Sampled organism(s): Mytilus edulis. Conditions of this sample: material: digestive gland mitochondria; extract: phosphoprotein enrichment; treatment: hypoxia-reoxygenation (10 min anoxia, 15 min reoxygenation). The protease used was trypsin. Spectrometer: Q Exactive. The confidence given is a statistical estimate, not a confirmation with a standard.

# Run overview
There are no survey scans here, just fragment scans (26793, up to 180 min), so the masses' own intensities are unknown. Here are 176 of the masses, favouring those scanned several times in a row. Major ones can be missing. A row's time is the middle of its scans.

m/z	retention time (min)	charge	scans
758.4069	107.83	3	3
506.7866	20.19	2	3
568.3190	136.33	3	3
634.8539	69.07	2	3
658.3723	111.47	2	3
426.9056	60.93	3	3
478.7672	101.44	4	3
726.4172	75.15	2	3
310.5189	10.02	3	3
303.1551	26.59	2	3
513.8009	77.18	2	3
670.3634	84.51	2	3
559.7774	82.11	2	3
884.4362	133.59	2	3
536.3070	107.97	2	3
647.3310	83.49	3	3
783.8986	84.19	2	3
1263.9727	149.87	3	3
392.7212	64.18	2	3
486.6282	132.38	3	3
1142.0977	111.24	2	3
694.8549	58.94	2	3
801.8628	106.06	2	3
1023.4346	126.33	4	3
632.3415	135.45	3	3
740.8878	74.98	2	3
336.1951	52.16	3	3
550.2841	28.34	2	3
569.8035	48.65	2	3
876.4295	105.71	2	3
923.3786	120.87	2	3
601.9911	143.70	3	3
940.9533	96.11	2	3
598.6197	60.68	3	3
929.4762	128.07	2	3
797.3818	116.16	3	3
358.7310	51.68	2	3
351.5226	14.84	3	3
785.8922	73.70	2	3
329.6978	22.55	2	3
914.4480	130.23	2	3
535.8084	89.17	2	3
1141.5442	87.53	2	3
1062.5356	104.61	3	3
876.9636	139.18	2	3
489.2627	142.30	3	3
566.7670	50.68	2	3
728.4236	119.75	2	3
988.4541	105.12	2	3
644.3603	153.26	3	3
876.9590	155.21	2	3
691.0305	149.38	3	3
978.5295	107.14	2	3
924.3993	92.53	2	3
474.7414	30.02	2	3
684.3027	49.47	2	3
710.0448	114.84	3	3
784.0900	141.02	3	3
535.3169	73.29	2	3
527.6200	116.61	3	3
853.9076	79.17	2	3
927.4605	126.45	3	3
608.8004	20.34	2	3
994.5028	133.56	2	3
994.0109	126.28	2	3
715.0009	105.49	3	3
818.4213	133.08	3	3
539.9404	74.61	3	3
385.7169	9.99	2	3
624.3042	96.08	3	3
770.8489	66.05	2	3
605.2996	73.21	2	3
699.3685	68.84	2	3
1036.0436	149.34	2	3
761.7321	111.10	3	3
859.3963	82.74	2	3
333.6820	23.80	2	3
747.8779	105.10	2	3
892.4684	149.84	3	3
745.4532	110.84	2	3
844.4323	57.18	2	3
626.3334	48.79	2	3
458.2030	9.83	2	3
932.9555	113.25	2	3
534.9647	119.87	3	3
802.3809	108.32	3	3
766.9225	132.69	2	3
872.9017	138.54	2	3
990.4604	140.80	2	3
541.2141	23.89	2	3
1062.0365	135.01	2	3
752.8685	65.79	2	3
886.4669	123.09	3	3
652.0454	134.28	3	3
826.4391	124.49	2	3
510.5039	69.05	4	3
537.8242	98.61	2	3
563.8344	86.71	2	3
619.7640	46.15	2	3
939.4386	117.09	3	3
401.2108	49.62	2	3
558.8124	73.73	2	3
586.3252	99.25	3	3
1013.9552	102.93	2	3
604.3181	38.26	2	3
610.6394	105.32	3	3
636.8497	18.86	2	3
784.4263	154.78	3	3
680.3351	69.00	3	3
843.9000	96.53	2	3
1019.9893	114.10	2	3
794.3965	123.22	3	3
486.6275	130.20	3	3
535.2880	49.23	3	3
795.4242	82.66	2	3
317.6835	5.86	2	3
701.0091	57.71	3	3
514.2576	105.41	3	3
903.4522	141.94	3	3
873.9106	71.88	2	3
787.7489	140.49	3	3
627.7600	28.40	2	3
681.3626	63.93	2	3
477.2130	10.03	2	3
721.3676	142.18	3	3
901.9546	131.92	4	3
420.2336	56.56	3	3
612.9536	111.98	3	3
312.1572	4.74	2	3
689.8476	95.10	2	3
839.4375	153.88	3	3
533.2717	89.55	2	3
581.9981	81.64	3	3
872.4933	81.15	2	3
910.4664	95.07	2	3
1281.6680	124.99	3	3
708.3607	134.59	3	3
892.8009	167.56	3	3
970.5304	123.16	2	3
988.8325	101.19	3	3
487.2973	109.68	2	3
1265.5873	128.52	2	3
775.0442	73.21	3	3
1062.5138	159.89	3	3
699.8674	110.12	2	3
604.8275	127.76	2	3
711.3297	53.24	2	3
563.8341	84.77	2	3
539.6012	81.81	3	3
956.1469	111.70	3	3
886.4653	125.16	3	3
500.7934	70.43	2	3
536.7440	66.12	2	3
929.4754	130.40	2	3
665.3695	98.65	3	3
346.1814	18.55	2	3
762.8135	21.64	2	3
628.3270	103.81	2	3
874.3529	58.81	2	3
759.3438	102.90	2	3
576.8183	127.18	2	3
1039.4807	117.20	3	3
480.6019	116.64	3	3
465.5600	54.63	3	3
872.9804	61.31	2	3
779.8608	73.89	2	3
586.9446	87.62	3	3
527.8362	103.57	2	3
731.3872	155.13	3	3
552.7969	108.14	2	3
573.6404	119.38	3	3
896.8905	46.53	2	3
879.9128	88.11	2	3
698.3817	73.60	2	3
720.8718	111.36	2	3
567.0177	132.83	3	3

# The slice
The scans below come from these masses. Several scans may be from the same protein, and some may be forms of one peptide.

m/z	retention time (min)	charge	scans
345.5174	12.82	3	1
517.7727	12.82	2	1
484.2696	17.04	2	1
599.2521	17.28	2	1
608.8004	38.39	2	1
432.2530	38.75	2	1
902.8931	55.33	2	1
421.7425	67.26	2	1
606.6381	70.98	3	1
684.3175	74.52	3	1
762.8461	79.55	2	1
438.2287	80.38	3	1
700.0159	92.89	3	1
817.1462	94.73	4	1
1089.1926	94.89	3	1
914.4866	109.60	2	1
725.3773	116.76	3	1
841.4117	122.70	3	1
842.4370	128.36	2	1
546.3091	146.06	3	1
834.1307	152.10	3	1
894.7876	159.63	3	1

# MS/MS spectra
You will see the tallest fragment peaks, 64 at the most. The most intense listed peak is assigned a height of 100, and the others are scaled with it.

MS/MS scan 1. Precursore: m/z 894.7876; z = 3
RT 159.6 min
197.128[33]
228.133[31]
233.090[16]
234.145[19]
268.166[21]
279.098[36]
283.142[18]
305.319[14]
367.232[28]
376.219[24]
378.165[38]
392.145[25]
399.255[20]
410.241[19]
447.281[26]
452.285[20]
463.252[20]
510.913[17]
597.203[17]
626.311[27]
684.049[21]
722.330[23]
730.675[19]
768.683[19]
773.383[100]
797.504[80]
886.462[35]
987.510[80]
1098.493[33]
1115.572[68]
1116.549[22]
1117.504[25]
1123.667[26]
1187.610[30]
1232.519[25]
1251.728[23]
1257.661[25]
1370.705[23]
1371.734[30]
Peaks accounted for: int PV (197.128) | y2 (234.145) | b2 (279.098) | y4 (376.219) | b3 (378.165) | int FED (392.145) | int PVIAA (452.285) | y5 (463.252) | y6 (626.311) | y7 (773.383) | y8 (886.462) | y9 (987.510) | y10 (1115.572)
Candidate peptides:
1. YDVFEDFLSPVIAAQTLFYSAASK - 99%
Protein: IPO7 (MEDL_3039, A0A8S3PUA7)

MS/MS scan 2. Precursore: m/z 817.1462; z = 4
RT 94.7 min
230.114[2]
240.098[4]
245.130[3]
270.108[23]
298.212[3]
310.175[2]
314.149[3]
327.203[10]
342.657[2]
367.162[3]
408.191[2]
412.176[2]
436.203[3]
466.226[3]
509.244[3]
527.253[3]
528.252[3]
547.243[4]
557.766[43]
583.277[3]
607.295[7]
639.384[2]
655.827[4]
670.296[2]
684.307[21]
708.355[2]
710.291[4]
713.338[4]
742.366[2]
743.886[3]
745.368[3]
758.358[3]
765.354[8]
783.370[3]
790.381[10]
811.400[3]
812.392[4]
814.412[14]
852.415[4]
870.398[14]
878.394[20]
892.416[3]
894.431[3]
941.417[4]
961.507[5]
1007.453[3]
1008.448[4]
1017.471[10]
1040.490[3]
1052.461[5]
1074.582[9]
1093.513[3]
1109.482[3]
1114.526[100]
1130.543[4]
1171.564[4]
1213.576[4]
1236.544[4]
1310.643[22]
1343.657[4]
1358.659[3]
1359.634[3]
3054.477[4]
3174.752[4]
Peaks accounted for: int TQ (230.114) | int PF (245.130) | int PGD (270.108) | b3-NH3 (310.175) | b3 (327.203) | y5(2+) (342.657) | int PGDP (367.162) | int PGDPV (466.226) | y8(2+) (509.244) | y14(3+) (527.253) | y4 (547.243) | y9(2+) (557.766) | y10(2+) (607.295) | y11(2+) (655.827) | y5 (684.307) | y12(2+) (713.338) | y6-H2O (765.354) | y6 (783.370) | y14(2+) (790.381) | b7-H2O (811.400) | parent-H2O(4+) (812.392) | y7 (870.398) | y8 (1017.471) | y9 (1114.526) | y10 (1213.576) | y11 (1310.643) | b11 (1343.657)
Candidate peptides:
1. NVLTQSWQEKEVENPGDPVPFSVHEQDR picked at isotope +1 - 85%
2. something else - 15%
Protein: IPO7 (MEDL_3039, A0A8S3PUA7)

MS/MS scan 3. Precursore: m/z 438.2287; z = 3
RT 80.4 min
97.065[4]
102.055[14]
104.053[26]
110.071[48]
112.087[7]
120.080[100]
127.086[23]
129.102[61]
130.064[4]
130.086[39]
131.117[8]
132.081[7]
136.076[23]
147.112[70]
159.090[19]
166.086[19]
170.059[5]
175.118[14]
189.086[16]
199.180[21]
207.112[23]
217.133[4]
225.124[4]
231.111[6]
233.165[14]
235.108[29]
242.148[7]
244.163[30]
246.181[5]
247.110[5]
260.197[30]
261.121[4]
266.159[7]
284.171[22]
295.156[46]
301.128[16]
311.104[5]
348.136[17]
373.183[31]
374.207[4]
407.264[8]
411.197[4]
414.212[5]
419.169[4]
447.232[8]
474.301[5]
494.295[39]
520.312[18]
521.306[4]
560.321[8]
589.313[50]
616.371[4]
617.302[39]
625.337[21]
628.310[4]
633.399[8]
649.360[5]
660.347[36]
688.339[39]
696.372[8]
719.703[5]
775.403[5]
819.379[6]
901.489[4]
Peaks accounted for: imm(E) (102.055) | imm(M) (104.053) | imm(R-NH3) (112.087) | imm(F) (120.080) | y1-H2O (129.102) | y1-NH3 (130.086) | y1 (147.112) | a2 (189.086) | int SF-CO (207.112) | int SF (235.108) | y2 (260.197) | b3 (373.183) | y3 (407.264) | y4 (494.295) | b5 (617.302) | y5 (625.337) | a6 (660.347) | b6 (688.339) | y6 (696.372) | b7 (819.379)
Candidate peptides:
1. SERPFAMSFIK - 99%
Protein: DOCK1 (MEDL_5182, A0A8S3Q4U3)

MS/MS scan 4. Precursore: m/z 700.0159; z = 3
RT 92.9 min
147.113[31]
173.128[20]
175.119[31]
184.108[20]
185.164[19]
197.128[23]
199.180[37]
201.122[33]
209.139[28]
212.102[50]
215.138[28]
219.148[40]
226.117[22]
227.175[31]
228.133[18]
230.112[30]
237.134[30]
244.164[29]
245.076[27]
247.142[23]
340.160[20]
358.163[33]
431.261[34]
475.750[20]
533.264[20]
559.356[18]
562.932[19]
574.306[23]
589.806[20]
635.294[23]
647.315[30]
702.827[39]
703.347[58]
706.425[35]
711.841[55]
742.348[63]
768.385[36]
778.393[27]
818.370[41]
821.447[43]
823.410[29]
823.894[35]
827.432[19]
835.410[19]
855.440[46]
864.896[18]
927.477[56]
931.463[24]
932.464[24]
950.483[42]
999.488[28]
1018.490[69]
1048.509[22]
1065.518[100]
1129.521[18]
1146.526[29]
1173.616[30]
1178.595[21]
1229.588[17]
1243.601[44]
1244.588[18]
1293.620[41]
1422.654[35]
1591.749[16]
Peaks accounted for: y1 (175.119) | a2 (209.139) | b2 (237.134) | y4 (574.306) | y5 (703.347) | b6 (742.348) | y6 (818.370) | a7 (827.432) | b7 (855.440) | y7 (931.463) | y7+i (932.464) | y8 (1018.490) | y9-NH3 (1129.521) | y10 (1243.601)
Candidate peptides:
1. HVINYDLPQSIDEYVHR - 99%
Protein: RNA helicase (MEDL_57412, A0A8S3UNF0)

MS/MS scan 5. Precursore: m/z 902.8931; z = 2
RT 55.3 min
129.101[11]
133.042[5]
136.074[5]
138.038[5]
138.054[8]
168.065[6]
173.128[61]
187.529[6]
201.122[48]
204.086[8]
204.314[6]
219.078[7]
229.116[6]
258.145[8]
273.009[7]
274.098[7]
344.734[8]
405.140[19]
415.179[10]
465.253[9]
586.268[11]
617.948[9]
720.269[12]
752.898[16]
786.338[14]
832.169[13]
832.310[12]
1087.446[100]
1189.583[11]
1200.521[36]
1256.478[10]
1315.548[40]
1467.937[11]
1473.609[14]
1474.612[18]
Peaks accounted for: y1-H2O (129.101) | imm(C(cam)) (133.042) | a2 (173.128) | b2 (201.122) | int MS (219.078) | int DI (229.116) | int MSAD (405.140) | int DIGE (415.179) | y5 (586.268) | y7 (786.338) | y10 (1087.446) | y11 (1200.521) | y12 (1315.548) | y14 (1473.609) | y14+i (1474.612)
Candidate peptides:
1. TVMSADIGEDAEC[+57.0215]HAAK - 90%
Protein: IPO7 (MEDL_3039, A0A8S3PUA7)

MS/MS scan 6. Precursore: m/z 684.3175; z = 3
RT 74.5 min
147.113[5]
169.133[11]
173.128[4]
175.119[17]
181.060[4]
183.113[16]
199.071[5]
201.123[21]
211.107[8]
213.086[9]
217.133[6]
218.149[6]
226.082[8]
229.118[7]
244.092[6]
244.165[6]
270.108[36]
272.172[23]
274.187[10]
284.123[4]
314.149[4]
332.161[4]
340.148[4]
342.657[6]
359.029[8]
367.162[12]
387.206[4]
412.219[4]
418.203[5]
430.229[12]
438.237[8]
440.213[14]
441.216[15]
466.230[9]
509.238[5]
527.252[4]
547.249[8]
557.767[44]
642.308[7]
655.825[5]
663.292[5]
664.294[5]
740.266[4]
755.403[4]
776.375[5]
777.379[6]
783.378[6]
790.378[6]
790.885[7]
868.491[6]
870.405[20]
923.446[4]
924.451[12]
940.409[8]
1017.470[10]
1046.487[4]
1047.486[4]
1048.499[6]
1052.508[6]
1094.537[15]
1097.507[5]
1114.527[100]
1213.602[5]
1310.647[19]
Peaks accounted for: y1 (175.119) | a2 (201.123) | b2-H2O (211.107) | int DP (213.086) | int EN-H2O (226.082) | b2 (229.118) | int EN (244.092) | int PGD (270.108) | int PFS-H2O (314.149) | int PFS (332.161) | b3-H2O (340.148) | y5(2+) (342.657) | int PGDP (367.162) | y3 (418.203) | int VENP (440.213) | int PGDPV (466.230) | y8(2+) (509.238) | y4 (547.249) | y9(2+) (557.767) | y11(2+) (655.825) | y6 (783.378) | y14(2+) (790.378) | y14(2+)+i (790.885) | y7 (870.405) | y8 (1017.470) | y9-NH3 (1097.507) | y9 (1114.527) | y10 (1213.602) | y11 (1310.647)
Candidate peptides:
1. EVENPGDPVPFSVHEQDR - 99%
Protein: IPO7 (MEDL_3039, A0A8S3PUA7)

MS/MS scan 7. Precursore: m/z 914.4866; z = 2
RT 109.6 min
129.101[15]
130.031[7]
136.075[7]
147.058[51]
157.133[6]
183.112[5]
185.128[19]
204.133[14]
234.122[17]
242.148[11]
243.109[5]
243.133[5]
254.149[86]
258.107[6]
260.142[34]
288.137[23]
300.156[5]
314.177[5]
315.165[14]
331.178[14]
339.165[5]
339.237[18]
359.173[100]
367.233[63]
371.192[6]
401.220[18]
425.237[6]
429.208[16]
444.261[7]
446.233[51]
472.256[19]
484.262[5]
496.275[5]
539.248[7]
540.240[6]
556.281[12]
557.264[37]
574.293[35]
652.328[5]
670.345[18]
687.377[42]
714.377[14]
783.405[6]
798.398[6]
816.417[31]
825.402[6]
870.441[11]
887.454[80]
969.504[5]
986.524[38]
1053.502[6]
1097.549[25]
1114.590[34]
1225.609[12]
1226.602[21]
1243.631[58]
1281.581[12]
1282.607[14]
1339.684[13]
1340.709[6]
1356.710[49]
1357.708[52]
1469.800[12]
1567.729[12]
Peaks accounted for: y1-H2O (129.101) | a2 (157.133) | b2 (185.128) | y2 (204.133) | int LQ (242.148) | int QN (243.109) | int IE (243.133) | int EQ (258.107) | int C[+71.0371]I-CO (260.142) | int C[+71.0371]I (288.137) | int VAE (300.156) | y3-NH3 (315.165) | a3 (331.178) | b3 (359.173) | int IEQ (371.192) | int C[+71.0371]II (401.220) | y4-NH3 (429.208) | a4 (444.261) | y4 (446.233) | b4 (472.256) | y5-NH3 (557.264) | y5 (574.293) | y6-NH3 (670.345) | y6 (687.377) | b6 (714.377) | y7-H2O (798.398) | y7 (816.417) | y8 (887.454) | y9-NH3 (969.504) | y9 (986.524) | y10-NH3 (1097.549) | y10 (1114.590) | y11-H2O (1225.609) | y11-NH3 (1226.602) | y11 (1243.631) | y12-NH3 (1339.684) | y12 (1356.710) | y12+i (1357.708) | y13 (1469.800)
Candidate peptides:
1. LAC[+71.0371]IIEQVAELQNQGK - 90%
Protein: Delta-1-pyrroline-5-carboxylate synthase (MEDL_37784, A0A8S3T1Z1)

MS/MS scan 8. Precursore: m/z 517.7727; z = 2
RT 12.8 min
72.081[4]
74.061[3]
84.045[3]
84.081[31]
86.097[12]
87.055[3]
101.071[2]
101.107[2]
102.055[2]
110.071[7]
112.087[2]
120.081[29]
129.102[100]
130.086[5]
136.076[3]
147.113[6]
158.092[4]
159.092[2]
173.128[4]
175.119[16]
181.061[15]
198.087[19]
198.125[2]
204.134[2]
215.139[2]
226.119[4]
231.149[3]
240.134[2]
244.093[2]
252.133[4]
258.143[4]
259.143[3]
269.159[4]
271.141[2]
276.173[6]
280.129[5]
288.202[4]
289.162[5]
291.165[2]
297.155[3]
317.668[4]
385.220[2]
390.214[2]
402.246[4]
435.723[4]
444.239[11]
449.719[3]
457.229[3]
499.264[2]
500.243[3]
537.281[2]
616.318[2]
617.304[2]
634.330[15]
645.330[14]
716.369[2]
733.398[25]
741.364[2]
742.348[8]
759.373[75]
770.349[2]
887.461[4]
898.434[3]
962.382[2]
Peaks accounted for: imm(E-H2O) (84.045) | imm(K-NH3) (84.081) | imm(L/I) (86.097) | imm(N) (87.055) | imm(K) (101.107) | imm(E) (102.055) | imm(R-NH3) (112.087) | imm(F) (120.081) | y1-NH3 (158.092) | y1 (175.119) | b2-NH3 (259.143) | b2 (276.173) | y2 (288.202) | y3-NH3 (385.220) | b3 (390.214) | y3 (402.246) | y7-NH3(2+) (435.723) | y7(2+) (444.239) | y4-NH3 (499.264) | y5 (645.330) | y6-H2O (741.364) | y6-NH3 (742.348) | y6 (759.373) | y7 (887.461)
Candidate peptides:
1. FKNENNLR - 99%
Protein: IPO7 (MEDL_3039, A0A8S3PUA7)

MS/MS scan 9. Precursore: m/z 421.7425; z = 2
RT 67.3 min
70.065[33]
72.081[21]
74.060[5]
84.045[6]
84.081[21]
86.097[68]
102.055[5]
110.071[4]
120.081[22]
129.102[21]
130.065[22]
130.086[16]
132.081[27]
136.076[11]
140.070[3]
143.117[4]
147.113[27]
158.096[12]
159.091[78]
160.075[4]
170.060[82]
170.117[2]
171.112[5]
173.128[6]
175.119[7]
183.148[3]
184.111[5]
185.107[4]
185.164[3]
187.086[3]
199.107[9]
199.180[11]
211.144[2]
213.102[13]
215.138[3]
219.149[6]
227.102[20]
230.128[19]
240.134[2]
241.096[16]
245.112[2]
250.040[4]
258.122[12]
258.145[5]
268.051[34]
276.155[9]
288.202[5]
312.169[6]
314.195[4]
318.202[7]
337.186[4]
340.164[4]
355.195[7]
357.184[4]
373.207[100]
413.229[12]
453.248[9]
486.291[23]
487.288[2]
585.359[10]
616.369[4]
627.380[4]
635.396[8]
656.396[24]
Peaks accounted for: imm(P) (70.065) | imm(V) (72.081) | imm(E-H2O) (84.045) | imm(K-NH3) (84.081) | imm(L/I) (86.097) | imm(E) (102.055) | y1-H2O (129.102) | y1-NH3 (130.086) | int AV-CO (143.117) | y1 (147.113) | imm(W) (159.091) | int AV (171.112) | int LP-CO (183.148) | int PE-CO (199.107) | int LP (211.144) | int PE (227.102) | a2 (230.128) | b2 (258.122) | y2-H2O (258.145) | y2 (276.155) | y3-H2O (355.195) | y3 (373.207) | parent-NH3(2+) (413.229) | y4 (486.291) | y5 (585.359) | y6 (656.396)
Candidate peptides:
1. WAVLPEK - 99%
Protein: IPO7 (MEDL_3039, A0A8S3PUA7)

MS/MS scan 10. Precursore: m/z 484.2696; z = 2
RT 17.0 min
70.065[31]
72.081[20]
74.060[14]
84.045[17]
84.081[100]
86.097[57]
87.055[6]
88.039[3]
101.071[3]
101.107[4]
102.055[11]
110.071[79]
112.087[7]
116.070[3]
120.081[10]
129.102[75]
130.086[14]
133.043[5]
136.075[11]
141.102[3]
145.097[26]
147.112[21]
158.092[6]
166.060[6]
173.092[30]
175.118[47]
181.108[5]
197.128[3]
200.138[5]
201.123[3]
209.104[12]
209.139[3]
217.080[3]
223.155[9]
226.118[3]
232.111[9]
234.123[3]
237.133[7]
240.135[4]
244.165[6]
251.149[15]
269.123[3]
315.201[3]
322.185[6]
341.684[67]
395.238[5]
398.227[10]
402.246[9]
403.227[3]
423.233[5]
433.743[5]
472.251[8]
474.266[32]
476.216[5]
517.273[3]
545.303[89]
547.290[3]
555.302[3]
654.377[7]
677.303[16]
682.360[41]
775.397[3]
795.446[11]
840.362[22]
Peaks accounted for: imm(V) (72.081) | a1 (74.060) | imm(E-H2O) (84.045) | imm(L/I) (86.097) | imm(E) (102.055) | imm(H) (110.071) | imm(R-NH3) (112.087) | a2 (145.097) | y1-NH3 (158.092) | b2 (173.092) | y1 (175.118) | int HA-CO (181.108) | int HA (209.104) | int LH-CO (223.155) | int LH (251.149) | int ALH (322.185) | y6(2+) (341.684) | a4 (395.238) | y7(2+) (398.227) | y3 (403.227) | b4 (423.233) | y8(2+) (433.743) | y4 (474.266) | y5 (545.303) | y6 (682.360) | y7 (795.446)
Candidate peptides:
1. TALHAAVER - 99%
Protein: Uncharacterized protein (MEDL_9121, A0A8S3QH66)
Likely also present: KYC[+57.0215]DLNR, 2+, precursor 484.73. Ions: y3 (402.246) | y4 (517.273) | y5 (677.303) | y6 (840.362)

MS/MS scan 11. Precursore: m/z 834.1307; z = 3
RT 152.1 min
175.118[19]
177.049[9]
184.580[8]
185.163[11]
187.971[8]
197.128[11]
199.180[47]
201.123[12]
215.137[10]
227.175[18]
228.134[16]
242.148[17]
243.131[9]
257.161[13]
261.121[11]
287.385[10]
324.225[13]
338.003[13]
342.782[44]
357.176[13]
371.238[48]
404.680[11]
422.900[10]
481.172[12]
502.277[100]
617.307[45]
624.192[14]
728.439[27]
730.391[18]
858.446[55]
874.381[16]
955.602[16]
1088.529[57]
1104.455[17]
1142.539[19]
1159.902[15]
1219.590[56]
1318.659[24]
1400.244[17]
Peaks accounted for: y1 (175.118) | int PV (197.128) | a2 (199.180) | b2 (227.175) | int QV (228.134) | int LQ (242.148) | y4-NH3(2+) (243.131) | y2-NH3 (257.161) | int PLL (324.225) | int QLD (357.176) | y3 (371.238) | y4 (502.277) | y5 (617.307) | b7 (728.439) | y6 (730.391) | y7 (858.446) | y9 (1088.529) | y10 (1219.590) | y11 (1318.659)
Candidate peptides:
1. IIGFSPLLLQVVMTEQLDMPVR picked at isotope +1 - 98%
Protein: IPO7 (MEDL_3039, A0A8S3PUA7)

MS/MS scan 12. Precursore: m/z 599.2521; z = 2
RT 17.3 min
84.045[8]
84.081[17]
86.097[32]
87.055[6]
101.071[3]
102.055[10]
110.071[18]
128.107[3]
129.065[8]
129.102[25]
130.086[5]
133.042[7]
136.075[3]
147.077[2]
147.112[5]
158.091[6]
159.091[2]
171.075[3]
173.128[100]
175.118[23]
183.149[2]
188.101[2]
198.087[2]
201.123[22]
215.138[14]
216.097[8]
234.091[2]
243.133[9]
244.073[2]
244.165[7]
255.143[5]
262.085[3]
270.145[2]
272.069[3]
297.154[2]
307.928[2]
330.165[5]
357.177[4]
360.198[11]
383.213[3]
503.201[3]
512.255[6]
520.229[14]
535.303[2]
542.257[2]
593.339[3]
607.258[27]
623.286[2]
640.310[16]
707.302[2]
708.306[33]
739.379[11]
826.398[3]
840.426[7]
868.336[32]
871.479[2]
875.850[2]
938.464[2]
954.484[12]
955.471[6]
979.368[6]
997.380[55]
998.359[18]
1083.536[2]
Peaks accounted for: imm(E-H2O) (84.045) | imm(L/I) (86.097) | imm(Q) (101.071) | imm(E) (102.055) | imm(C(cam)) (133.042) | y1-NH3 (158.091) | a2 (173.128) | y1 (175.118) | b2 (201.123) | int IE-CO (215.138) | int C[+57.0215]T-CO (234.091) | int IE (243.133) | int C[+57.0215]T-H2O (244.073) | int C[+57.0215]T (262.085) | b3 (330.165) | y3 (360.198) | y4-NH3 (503.201) | y4 (520.229) | y5 (607.258) | y6 (708.306) | y7 (868.336) | y8-H2O (979.368) | y8 (997.380)
Candidate peptides:
1. SIEC[+57.0215]TSC[+57.0215]GQR - 99%
Protein: ubiquitinyl hydrolase 1 (MEDL_57786, A0A8S3USM6)

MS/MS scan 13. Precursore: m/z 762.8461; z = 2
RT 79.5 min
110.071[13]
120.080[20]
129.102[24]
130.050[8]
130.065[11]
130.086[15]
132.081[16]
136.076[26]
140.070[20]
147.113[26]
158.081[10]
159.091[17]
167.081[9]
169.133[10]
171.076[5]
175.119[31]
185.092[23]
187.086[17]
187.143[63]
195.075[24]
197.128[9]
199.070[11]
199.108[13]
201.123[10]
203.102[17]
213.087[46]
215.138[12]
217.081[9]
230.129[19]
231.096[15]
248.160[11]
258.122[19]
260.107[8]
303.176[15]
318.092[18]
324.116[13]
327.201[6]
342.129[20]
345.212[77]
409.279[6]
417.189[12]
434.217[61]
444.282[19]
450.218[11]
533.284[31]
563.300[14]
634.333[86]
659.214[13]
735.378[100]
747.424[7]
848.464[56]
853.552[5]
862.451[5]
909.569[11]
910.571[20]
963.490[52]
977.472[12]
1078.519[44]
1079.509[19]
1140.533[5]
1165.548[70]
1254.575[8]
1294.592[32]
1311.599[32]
Peaks accounted for: y1 (175.119) | int LT-CO (187.143) | int LT-H2O (197.128) | int ES-H2O (199.070) | int TV (201.123) | a2 (203.102) | b2-H2O (213.087) | int LT (215.138) | int ES (217.081) | b2 (231.096) | int MQ (260.107) | y2 (303.176) | int SDD (318.092) | b3-H2O (342.129) | y3-NH3 (417.189) | y3 (434.217) | y4 (533.284) | y5 (634.333) | b6-H2O (659.214) | y6 (735.378) | y7 (848.464) | y8 (963.490) | y9 (1078.519) | y10 (1165.548) | y11 (1294.592)
Candidate peptides:
1. ETESDDLTTVMQR - 99%
Protein: IPO7 (MEDL_3039, A0A8S3PUA7)

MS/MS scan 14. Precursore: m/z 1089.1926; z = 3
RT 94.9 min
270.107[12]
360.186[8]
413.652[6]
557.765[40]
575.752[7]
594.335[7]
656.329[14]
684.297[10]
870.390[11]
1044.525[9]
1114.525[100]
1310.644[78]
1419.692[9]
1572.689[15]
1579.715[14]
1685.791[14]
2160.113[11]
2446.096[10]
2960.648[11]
Peaks accounted for: int PGD (270.107) | y9(2+) (557.765) | y5 (684.297) | y7 (870.390) | y9 (1114.525) | y11 (1310.644) | y14 (1579.715) | b14 (1685.791)
Candidate peptides:
1. NVLTQSWQEKEVENPGDPVPFSVHEQDR picked at isotope +1 - 60%
2. something else - 40%
Protein: IPO7 (MEDL_3039, A0A8S3PUA7), if the peptide is right

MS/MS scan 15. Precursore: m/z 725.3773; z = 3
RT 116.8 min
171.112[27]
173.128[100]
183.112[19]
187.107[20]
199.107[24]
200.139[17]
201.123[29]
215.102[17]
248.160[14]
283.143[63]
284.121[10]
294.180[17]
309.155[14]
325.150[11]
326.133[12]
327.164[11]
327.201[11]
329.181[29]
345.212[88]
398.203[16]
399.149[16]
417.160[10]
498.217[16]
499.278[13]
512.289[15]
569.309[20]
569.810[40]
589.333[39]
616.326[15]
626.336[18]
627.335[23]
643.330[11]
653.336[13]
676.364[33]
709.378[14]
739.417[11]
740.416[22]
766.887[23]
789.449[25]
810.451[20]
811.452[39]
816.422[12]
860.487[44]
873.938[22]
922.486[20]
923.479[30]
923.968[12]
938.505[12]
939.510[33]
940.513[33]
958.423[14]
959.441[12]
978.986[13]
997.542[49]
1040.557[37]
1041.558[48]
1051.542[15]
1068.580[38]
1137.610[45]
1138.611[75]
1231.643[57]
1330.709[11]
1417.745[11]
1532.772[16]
Peaks accounted for: int PT-CO (171.112) | a2 (173.128) | b2-H2O (183.112) | int SV (187.107) | int PT (199.107) | b2 (201.123) | int VD (215.102) | y2 (248.160) | y3-H2O (327.201) | b3 (329.181) | y3 (345.212) | int DVDS (417.160) | y9(2+) (499.278) | y5 (589.333) | y11(2+) (616.326) | y6 (676.364) | y13(2+) (709.378) | y14(2+) (766.887) | y7 (789.449) | y15(2+) (816.422) | y8 (860.487) | y16(2+) (873.938) | y17(2+) (923.479) | y18-NH3(2+) (978.986) | y9 (997.542) | y10 (1068.580) | y11 (1231.643) | y12 (1330.709) | y13 (1417.745) | y14 (1532.772)
Candidate peptides:
1. SLQVDVDSVYAHALSPFPTK - 99%
Protein: Dolichyl-diphosphooligosaccharide--protein glycosyltransferase subunit 1 (MEDL_34984, A0A8S3SIM7)

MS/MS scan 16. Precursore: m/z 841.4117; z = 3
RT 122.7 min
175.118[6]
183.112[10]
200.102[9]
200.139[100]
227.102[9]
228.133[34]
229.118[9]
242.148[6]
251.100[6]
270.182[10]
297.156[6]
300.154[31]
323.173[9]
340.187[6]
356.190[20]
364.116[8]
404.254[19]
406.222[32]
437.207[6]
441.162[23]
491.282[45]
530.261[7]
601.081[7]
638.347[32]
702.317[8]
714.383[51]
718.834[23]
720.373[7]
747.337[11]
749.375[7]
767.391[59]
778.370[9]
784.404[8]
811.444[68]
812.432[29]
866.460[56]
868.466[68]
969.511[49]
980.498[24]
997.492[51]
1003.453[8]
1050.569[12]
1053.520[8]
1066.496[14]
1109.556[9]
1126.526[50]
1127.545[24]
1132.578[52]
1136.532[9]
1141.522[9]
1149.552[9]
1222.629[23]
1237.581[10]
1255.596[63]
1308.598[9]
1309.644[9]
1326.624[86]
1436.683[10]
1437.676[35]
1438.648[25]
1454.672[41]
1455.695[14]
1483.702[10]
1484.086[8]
Peaks accounted for: y1 (175.118) | b3 (300.154) | int GQIG (356.190) | int M[+15.9949]TD (364.116) | y8(2+) (406.222) | b5 (530.261) | y7 (714.383) | y8 (811.444) | y9 (868.466) | y10 (969.511) | y11 (1132.578)
Candidate peptides:
1. ADLMVLM[+15.9949]TDVN[+0.9840]GIYTGPPGQIGSR - 90%
Protein: Delta-1-pyrroline-5-carboxylate synthase (MEDL_37784, A0A8S3T1Z1)

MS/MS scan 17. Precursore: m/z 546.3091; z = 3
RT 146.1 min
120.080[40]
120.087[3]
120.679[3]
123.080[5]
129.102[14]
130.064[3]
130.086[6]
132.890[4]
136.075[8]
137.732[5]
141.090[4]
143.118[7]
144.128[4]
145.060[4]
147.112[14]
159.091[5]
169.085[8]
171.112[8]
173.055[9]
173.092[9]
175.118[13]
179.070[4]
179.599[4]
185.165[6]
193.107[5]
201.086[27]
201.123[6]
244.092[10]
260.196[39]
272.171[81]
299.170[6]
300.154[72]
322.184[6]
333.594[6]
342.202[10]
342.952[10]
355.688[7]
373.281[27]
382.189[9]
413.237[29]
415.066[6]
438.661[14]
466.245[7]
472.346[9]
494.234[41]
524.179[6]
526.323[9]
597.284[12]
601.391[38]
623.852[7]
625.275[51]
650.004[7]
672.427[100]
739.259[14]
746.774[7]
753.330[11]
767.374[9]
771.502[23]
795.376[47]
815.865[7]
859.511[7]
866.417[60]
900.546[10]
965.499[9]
Peaks accounted for: y1-H2O (129.102) | y1-NH3 (130.086) | int IG-CO (143.118) | a2 (145.060) | y1 (147.112) | int IG (171.112) | b2 (173.055) | int AE-CO (173.092) | int AE (201.086) | b3 (244.092) | y2 (260.196) | int GAVA (299.170) | int VAE (300.154) | int ALH (322.184) | int EVL (342.202) | y3 (373.281) | int LHM (382.189) | int AEVL (413.237) | y4 (472.346) | b5 (494.234) | a6 (597.284) | y5 (601.391) | b6 (625.275) | y6 (672.427) | y7 (771.502) | b8 (795.376) | b9 (866.417)
Candidate peptides:
1. DGALHMIGAVAEVLLK - 99%
Protein: IPO7 (MEDL_3039, A0A8S3PUA7)

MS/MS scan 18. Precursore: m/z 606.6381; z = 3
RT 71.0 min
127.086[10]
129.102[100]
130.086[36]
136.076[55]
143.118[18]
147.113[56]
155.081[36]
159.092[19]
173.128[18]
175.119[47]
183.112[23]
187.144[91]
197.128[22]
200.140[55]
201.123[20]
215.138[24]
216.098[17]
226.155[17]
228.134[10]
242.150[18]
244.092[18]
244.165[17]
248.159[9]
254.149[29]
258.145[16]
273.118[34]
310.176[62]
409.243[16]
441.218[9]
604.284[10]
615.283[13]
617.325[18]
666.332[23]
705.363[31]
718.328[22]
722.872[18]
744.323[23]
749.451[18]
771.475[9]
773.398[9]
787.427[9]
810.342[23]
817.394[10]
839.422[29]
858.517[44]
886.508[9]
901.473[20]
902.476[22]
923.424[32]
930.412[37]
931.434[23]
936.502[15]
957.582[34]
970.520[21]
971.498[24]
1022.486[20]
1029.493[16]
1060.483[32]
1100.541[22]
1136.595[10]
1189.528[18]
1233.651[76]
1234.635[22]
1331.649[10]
Peaks accounted for: y1-H2O (129.102) | y1-NH3 (130.086) | imm(Y) (136.076) | y1 (147.113) | b3 (273.118) | y2 (310.176) | y3 (409.243) | y11(2+) (666.332) | y12(2+) (722.872) | y6 (749.451) | y13(2+) (773.398) | y7 (886.508) | y11 (1331.649)
Candidate peptides:
1. NGTTLNDTDHNLLVYK - 99%
Protein: DOCK1 (MEDL_5182, A0A8S3Q4U3)

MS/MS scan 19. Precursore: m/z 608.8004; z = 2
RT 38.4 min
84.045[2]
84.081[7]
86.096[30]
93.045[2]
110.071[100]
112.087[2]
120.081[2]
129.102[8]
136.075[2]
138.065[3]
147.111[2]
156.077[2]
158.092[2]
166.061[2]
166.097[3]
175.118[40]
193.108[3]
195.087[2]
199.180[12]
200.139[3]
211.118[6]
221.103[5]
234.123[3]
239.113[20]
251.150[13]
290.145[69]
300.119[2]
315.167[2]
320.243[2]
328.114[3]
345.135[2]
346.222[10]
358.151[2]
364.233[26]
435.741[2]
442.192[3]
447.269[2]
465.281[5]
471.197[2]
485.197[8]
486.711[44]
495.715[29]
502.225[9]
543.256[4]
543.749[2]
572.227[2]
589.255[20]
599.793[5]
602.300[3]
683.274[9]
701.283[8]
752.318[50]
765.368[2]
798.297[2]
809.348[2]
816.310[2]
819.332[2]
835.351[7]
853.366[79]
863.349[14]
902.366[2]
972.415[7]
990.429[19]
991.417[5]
Peaks accounted for: imm(L/I) (86.096) | imm(H) (110.071) | imm(R-NH3) (112.087) | imm(Y) (136.075) | y1-NH3 (158.092) | y1 (175.118) | a2 (199.180) | int HT-CO (211.118) | int HT-H2O (221.103) | int HT (239.113) | int LH (251.150) | y2 (290.145) | int SPD (300.119) | int PDD (328.114) | b3-H2O (346.222) | b3 (364.233) | b4-H2O (447.269) | b4 (465.281) | y4-NH3 (485.197) | y8-H2O(2+) (486.711) | y8(2+) (495.715) | y4 (502.225) | y9-H2O(2+) (543.256) | y9-NH3(2+) (543.749) | y5-NH3 (572.227) | y5 (589.255) | parent-H2O(2+) (599.793) | y6 (752.318) | y7-H2O (835.351) | y7 (853.366) | y8-H2O (972.415) | y8 (990.429)
Candidate peptides:
1. LLHTYSPDDR - 99%
Protein: Delta-1-pyrroline-5-carboxylate synthase (MEDL_37784, A0A8S3T1Z1)

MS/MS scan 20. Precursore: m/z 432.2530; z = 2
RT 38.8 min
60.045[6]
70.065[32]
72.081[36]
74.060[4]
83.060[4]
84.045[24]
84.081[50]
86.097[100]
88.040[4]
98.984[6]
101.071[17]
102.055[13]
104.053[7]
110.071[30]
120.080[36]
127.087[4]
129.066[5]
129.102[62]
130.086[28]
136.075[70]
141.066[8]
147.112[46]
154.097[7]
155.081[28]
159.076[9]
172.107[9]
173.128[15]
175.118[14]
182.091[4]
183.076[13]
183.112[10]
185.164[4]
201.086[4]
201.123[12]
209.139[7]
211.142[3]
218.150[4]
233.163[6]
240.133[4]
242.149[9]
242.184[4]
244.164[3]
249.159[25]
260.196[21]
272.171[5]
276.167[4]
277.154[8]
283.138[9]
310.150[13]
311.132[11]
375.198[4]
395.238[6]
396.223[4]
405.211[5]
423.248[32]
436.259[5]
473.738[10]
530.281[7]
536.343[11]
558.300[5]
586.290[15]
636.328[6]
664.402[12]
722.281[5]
Peaks accounted for: imm(Q-NH3) (84.045) | imm(K-NH3) (84.081) | imm(L/I) (86.097) | a1 (101.071) | int AG (129.066) | y1-H2O (129.102) | y1-NH3 (130.086) | imm(Y) (136.075) | y1 (147.112) | a2 (172.107) | b2-H2O (182.091) | b2-NH3 (183.076) | int GAI (242.149) | y2-H2O (242.184) | int IY-CO (249.159) | y2 (260.196) | int IY (277.154) | b4-H2O (310.150) | b4-NH3 (311.132) | int GAIY (405.211) | parent-H2O(2+) (423.248) | y4 (536.343) | b6-H2O (586.290) | y6 (664.402)
Candidate peptides:
1. QAGAIYLK - 95%
Protein: IPO7 (MEDL_3039, A0A8S3PUA7)

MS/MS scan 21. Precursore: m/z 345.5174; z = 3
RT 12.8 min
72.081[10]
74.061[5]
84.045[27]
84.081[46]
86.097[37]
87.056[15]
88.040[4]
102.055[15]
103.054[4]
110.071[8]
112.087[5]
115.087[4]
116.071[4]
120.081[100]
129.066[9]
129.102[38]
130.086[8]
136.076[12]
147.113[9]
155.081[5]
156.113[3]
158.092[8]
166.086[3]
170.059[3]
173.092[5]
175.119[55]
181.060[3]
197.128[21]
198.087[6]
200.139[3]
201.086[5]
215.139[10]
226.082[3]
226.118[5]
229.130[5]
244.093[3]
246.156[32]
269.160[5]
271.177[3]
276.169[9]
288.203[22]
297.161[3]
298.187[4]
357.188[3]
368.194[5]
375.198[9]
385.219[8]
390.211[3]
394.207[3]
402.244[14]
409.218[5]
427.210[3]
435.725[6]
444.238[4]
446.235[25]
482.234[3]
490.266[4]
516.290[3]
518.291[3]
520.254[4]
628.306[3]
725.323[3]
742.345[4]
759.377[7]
The same neutral mass as scan 8, at another charge and at about the same time. The peaks in common include that scan's b2, b3, y1, y2, y3, y6 and y7(2+).
Peaks accounted for: imm(E-H2O) (84.045) | imm(K-NH3) (84.081) | imm(L/I) (86.097) | imm(N) (87.056) | imm(E) (102.055) | imm(R-NH3) (112.087) | imm(F) (120.081) | y1-NH3 (158.092) | y1 (175.119) | int NE-H2O (226.082) | int NE (244.093) | y2-NH3 (271.177) | b2 (276.169) | y2 (288.203) | y3-NH3 (385.219) | b3 (390.211) | y3 (402.244) | y7-NH3(2+) (435.725) | y7(2+) (444.238) | y4 (516.290) | y5-NH3 (628.306) | y6-NH3 (742.345) | y6 (759.377)
Candidate peptides:
1. FKNENNLR - 99%
Protein: IPO7 (MEDL_3039, A0A8S3PUA7)

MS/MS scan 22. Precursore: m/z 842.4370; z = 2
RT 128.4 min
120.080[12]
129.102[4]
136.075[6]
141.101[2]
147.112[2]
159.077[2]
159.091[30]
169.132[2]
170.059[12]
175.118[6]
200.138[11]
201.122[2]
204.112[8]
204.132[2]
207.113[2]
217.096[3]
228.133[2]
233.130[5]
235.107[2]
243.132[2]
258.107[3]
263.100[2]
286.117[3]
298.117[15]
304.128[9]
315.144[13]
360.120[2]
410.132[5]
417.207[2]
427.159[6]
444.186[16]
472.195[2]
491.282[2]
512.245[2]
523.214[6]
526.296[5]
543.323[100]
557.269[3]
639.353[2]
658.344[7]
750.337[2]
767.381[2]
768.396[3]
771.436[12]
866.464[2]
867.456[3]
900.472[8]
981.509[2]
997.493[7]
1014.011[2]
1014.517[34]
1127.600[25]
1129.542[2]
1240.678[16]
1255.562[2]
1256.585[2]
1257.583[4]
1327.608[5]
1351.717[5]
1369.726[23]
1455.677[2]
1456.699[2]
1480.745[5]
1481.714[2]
Peaks accounted for: int SA (159.077) | imm(W) (159.091) | y1 (175.118) | int LN-CO (200.138) | int LN (228.133) | int EL (243.132) | int QE (258.107) | b2-NH3 (298.117) | b2 (315.144) | b3-NH3 (427.159) | b3 (444.186) | y5-NH3 (526.296) | y5 (543.323) | b4 (557.269) | y6 (658.344) | y7 (771.436) | y8 (900.472) | y9-NH3 (997.493) | y9 (1014.517) | y10 (1127.600) | y11 (1240.678) | y12-H2O (1351.717) | y12 (1369.726) | y13-NH3 (1480.745)
Candidate peptides:
1. WQELLNELDPSALR - 99%
Protein: DOCK1 (MEDL_5182, A0A8S3Q4U3)

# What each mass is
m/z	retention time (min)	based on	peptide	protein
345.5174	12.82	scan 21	FKNENNLR	IPO7 (A0A8S3PUA7)
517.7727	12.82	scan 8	FKNENNLR	IPO7 (A0A8S3PUA7)
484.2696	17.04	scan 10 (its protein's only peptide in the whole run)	TALHAAVER	Uncharacterized protein (A0A8S3QH66) (rests on one peptide)
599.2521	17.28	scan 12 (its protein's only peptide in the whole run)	SIEC[+57.0215]TSC[+57.0215]GQR	ubiquitinyl hydrolase 1 (A0A8S3USM6) (rests on one peptide)
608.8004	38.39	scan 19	LLHTYSPDDR	Delta-1-pyrroline-5-carboxylate synthase (A0A8S3T1Z1)
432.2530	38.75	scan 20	QAGAIYLK	IPO7 (A0A8S3PUA7)
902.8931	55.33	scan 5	TVMSADIGEDAEC[+57.0215]HAAK	IPO7 (A0A8S3PUA7)
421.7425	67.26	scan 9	WAVLPEK	IPO7 (A0A8S3PUA7)
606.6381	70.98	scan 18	NGTTLNDTDHNLLVYK	DOCK1 (A0A8S3Q4U3)
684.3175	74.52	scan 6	EVENPGDPVPFSVHEQDR	IPO7 (A0A8S3PUA7)
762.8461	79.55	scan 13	ETESDDLTTVMQR	IPO7 (A0A8S3PUA7)
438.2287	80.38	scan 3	SERPFAMSFIK	DOCK1 (A0A8S3Q4U3)
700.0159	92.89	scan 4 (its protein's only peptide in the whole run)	HVINYDLPQSIDEYVHR	RNA helicase (A0A8S3UNF0) (rests on one peptide)
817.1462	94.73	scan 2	NVLTQSWQEKEVENPGDPVPFSVHEQDR picked at isotope +1	IPO7 (A0A8S3PUA7)
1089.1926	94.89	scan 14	NVLTQSWQEKEVENPGDPVPFSVHEQDR picked at isotope +1 (uncertain)	IPO7 (A0A8S3PUA7), if the peptide is right
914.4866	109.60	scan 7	LAC[+71.0371]IIEQVAELQNQGK	Delta-1-pyrroline-5-carboxylate synthase (A0A8S3T1Z1)
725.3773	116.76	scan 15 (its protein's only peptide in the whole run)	SLQVDVDSVYAHALSPFPTK	Dolichyl-diphosphooligosaccharide--protein glycosyltransferase subunit 1 (A0A8S3SIM7) (rests on one peptide)
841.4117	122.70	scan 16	ADLMVLM[+15.9949]TDVN[+0.9840]GIYTGPPGQIGSR	Delta-1-pyrroline-5-carboxylate synthase (A0A8S3T1Z1)
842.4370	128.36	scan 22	WQELLNELDPSALR	DOCK1 (A0A8S3Q4U3)
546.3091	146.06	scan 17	DGALHMIGAVAEVLLK	IPO7 (A0A8S3PUA7)
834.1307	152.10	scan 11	IIGFSPLLLQVVMTEQLDMPVR picked at isotope +1	IPO7 (A0A8S3PUA7)
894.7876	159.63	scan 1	YDVFEDFLSPVIAAQTLFYSAASK	IPO7 (A0A8S3PUA7)

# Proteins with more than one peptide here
- Scans 1, 2, 5, 6, 8, 9, 11, 13, 17, 20 and 21: 10 peptides of IPO7 (MEDL_3039, A0A8S3PUA7). These scans cover residues 32-89, 127-133, 381-404, 431-446, 489-496, 553-565 and 723-739 of its 1035 residues. Scan 14 may belong here too.
- Scans 3, 18 and 22: 3 peptides of DOCK1 (MEDL_5182, A0A8S3Q4U3). These scans cover residues 540-550, 556-571 and 641-654 of its 675 residues.
- Scans 7, 16 and 19: 3 peptides of Delta-1-pyrroline-5-carboxylate synthase (MEDL_37784, A0A8S3T1Z1). These scans cover residues 120-135 and 279-312 of its 705 residues.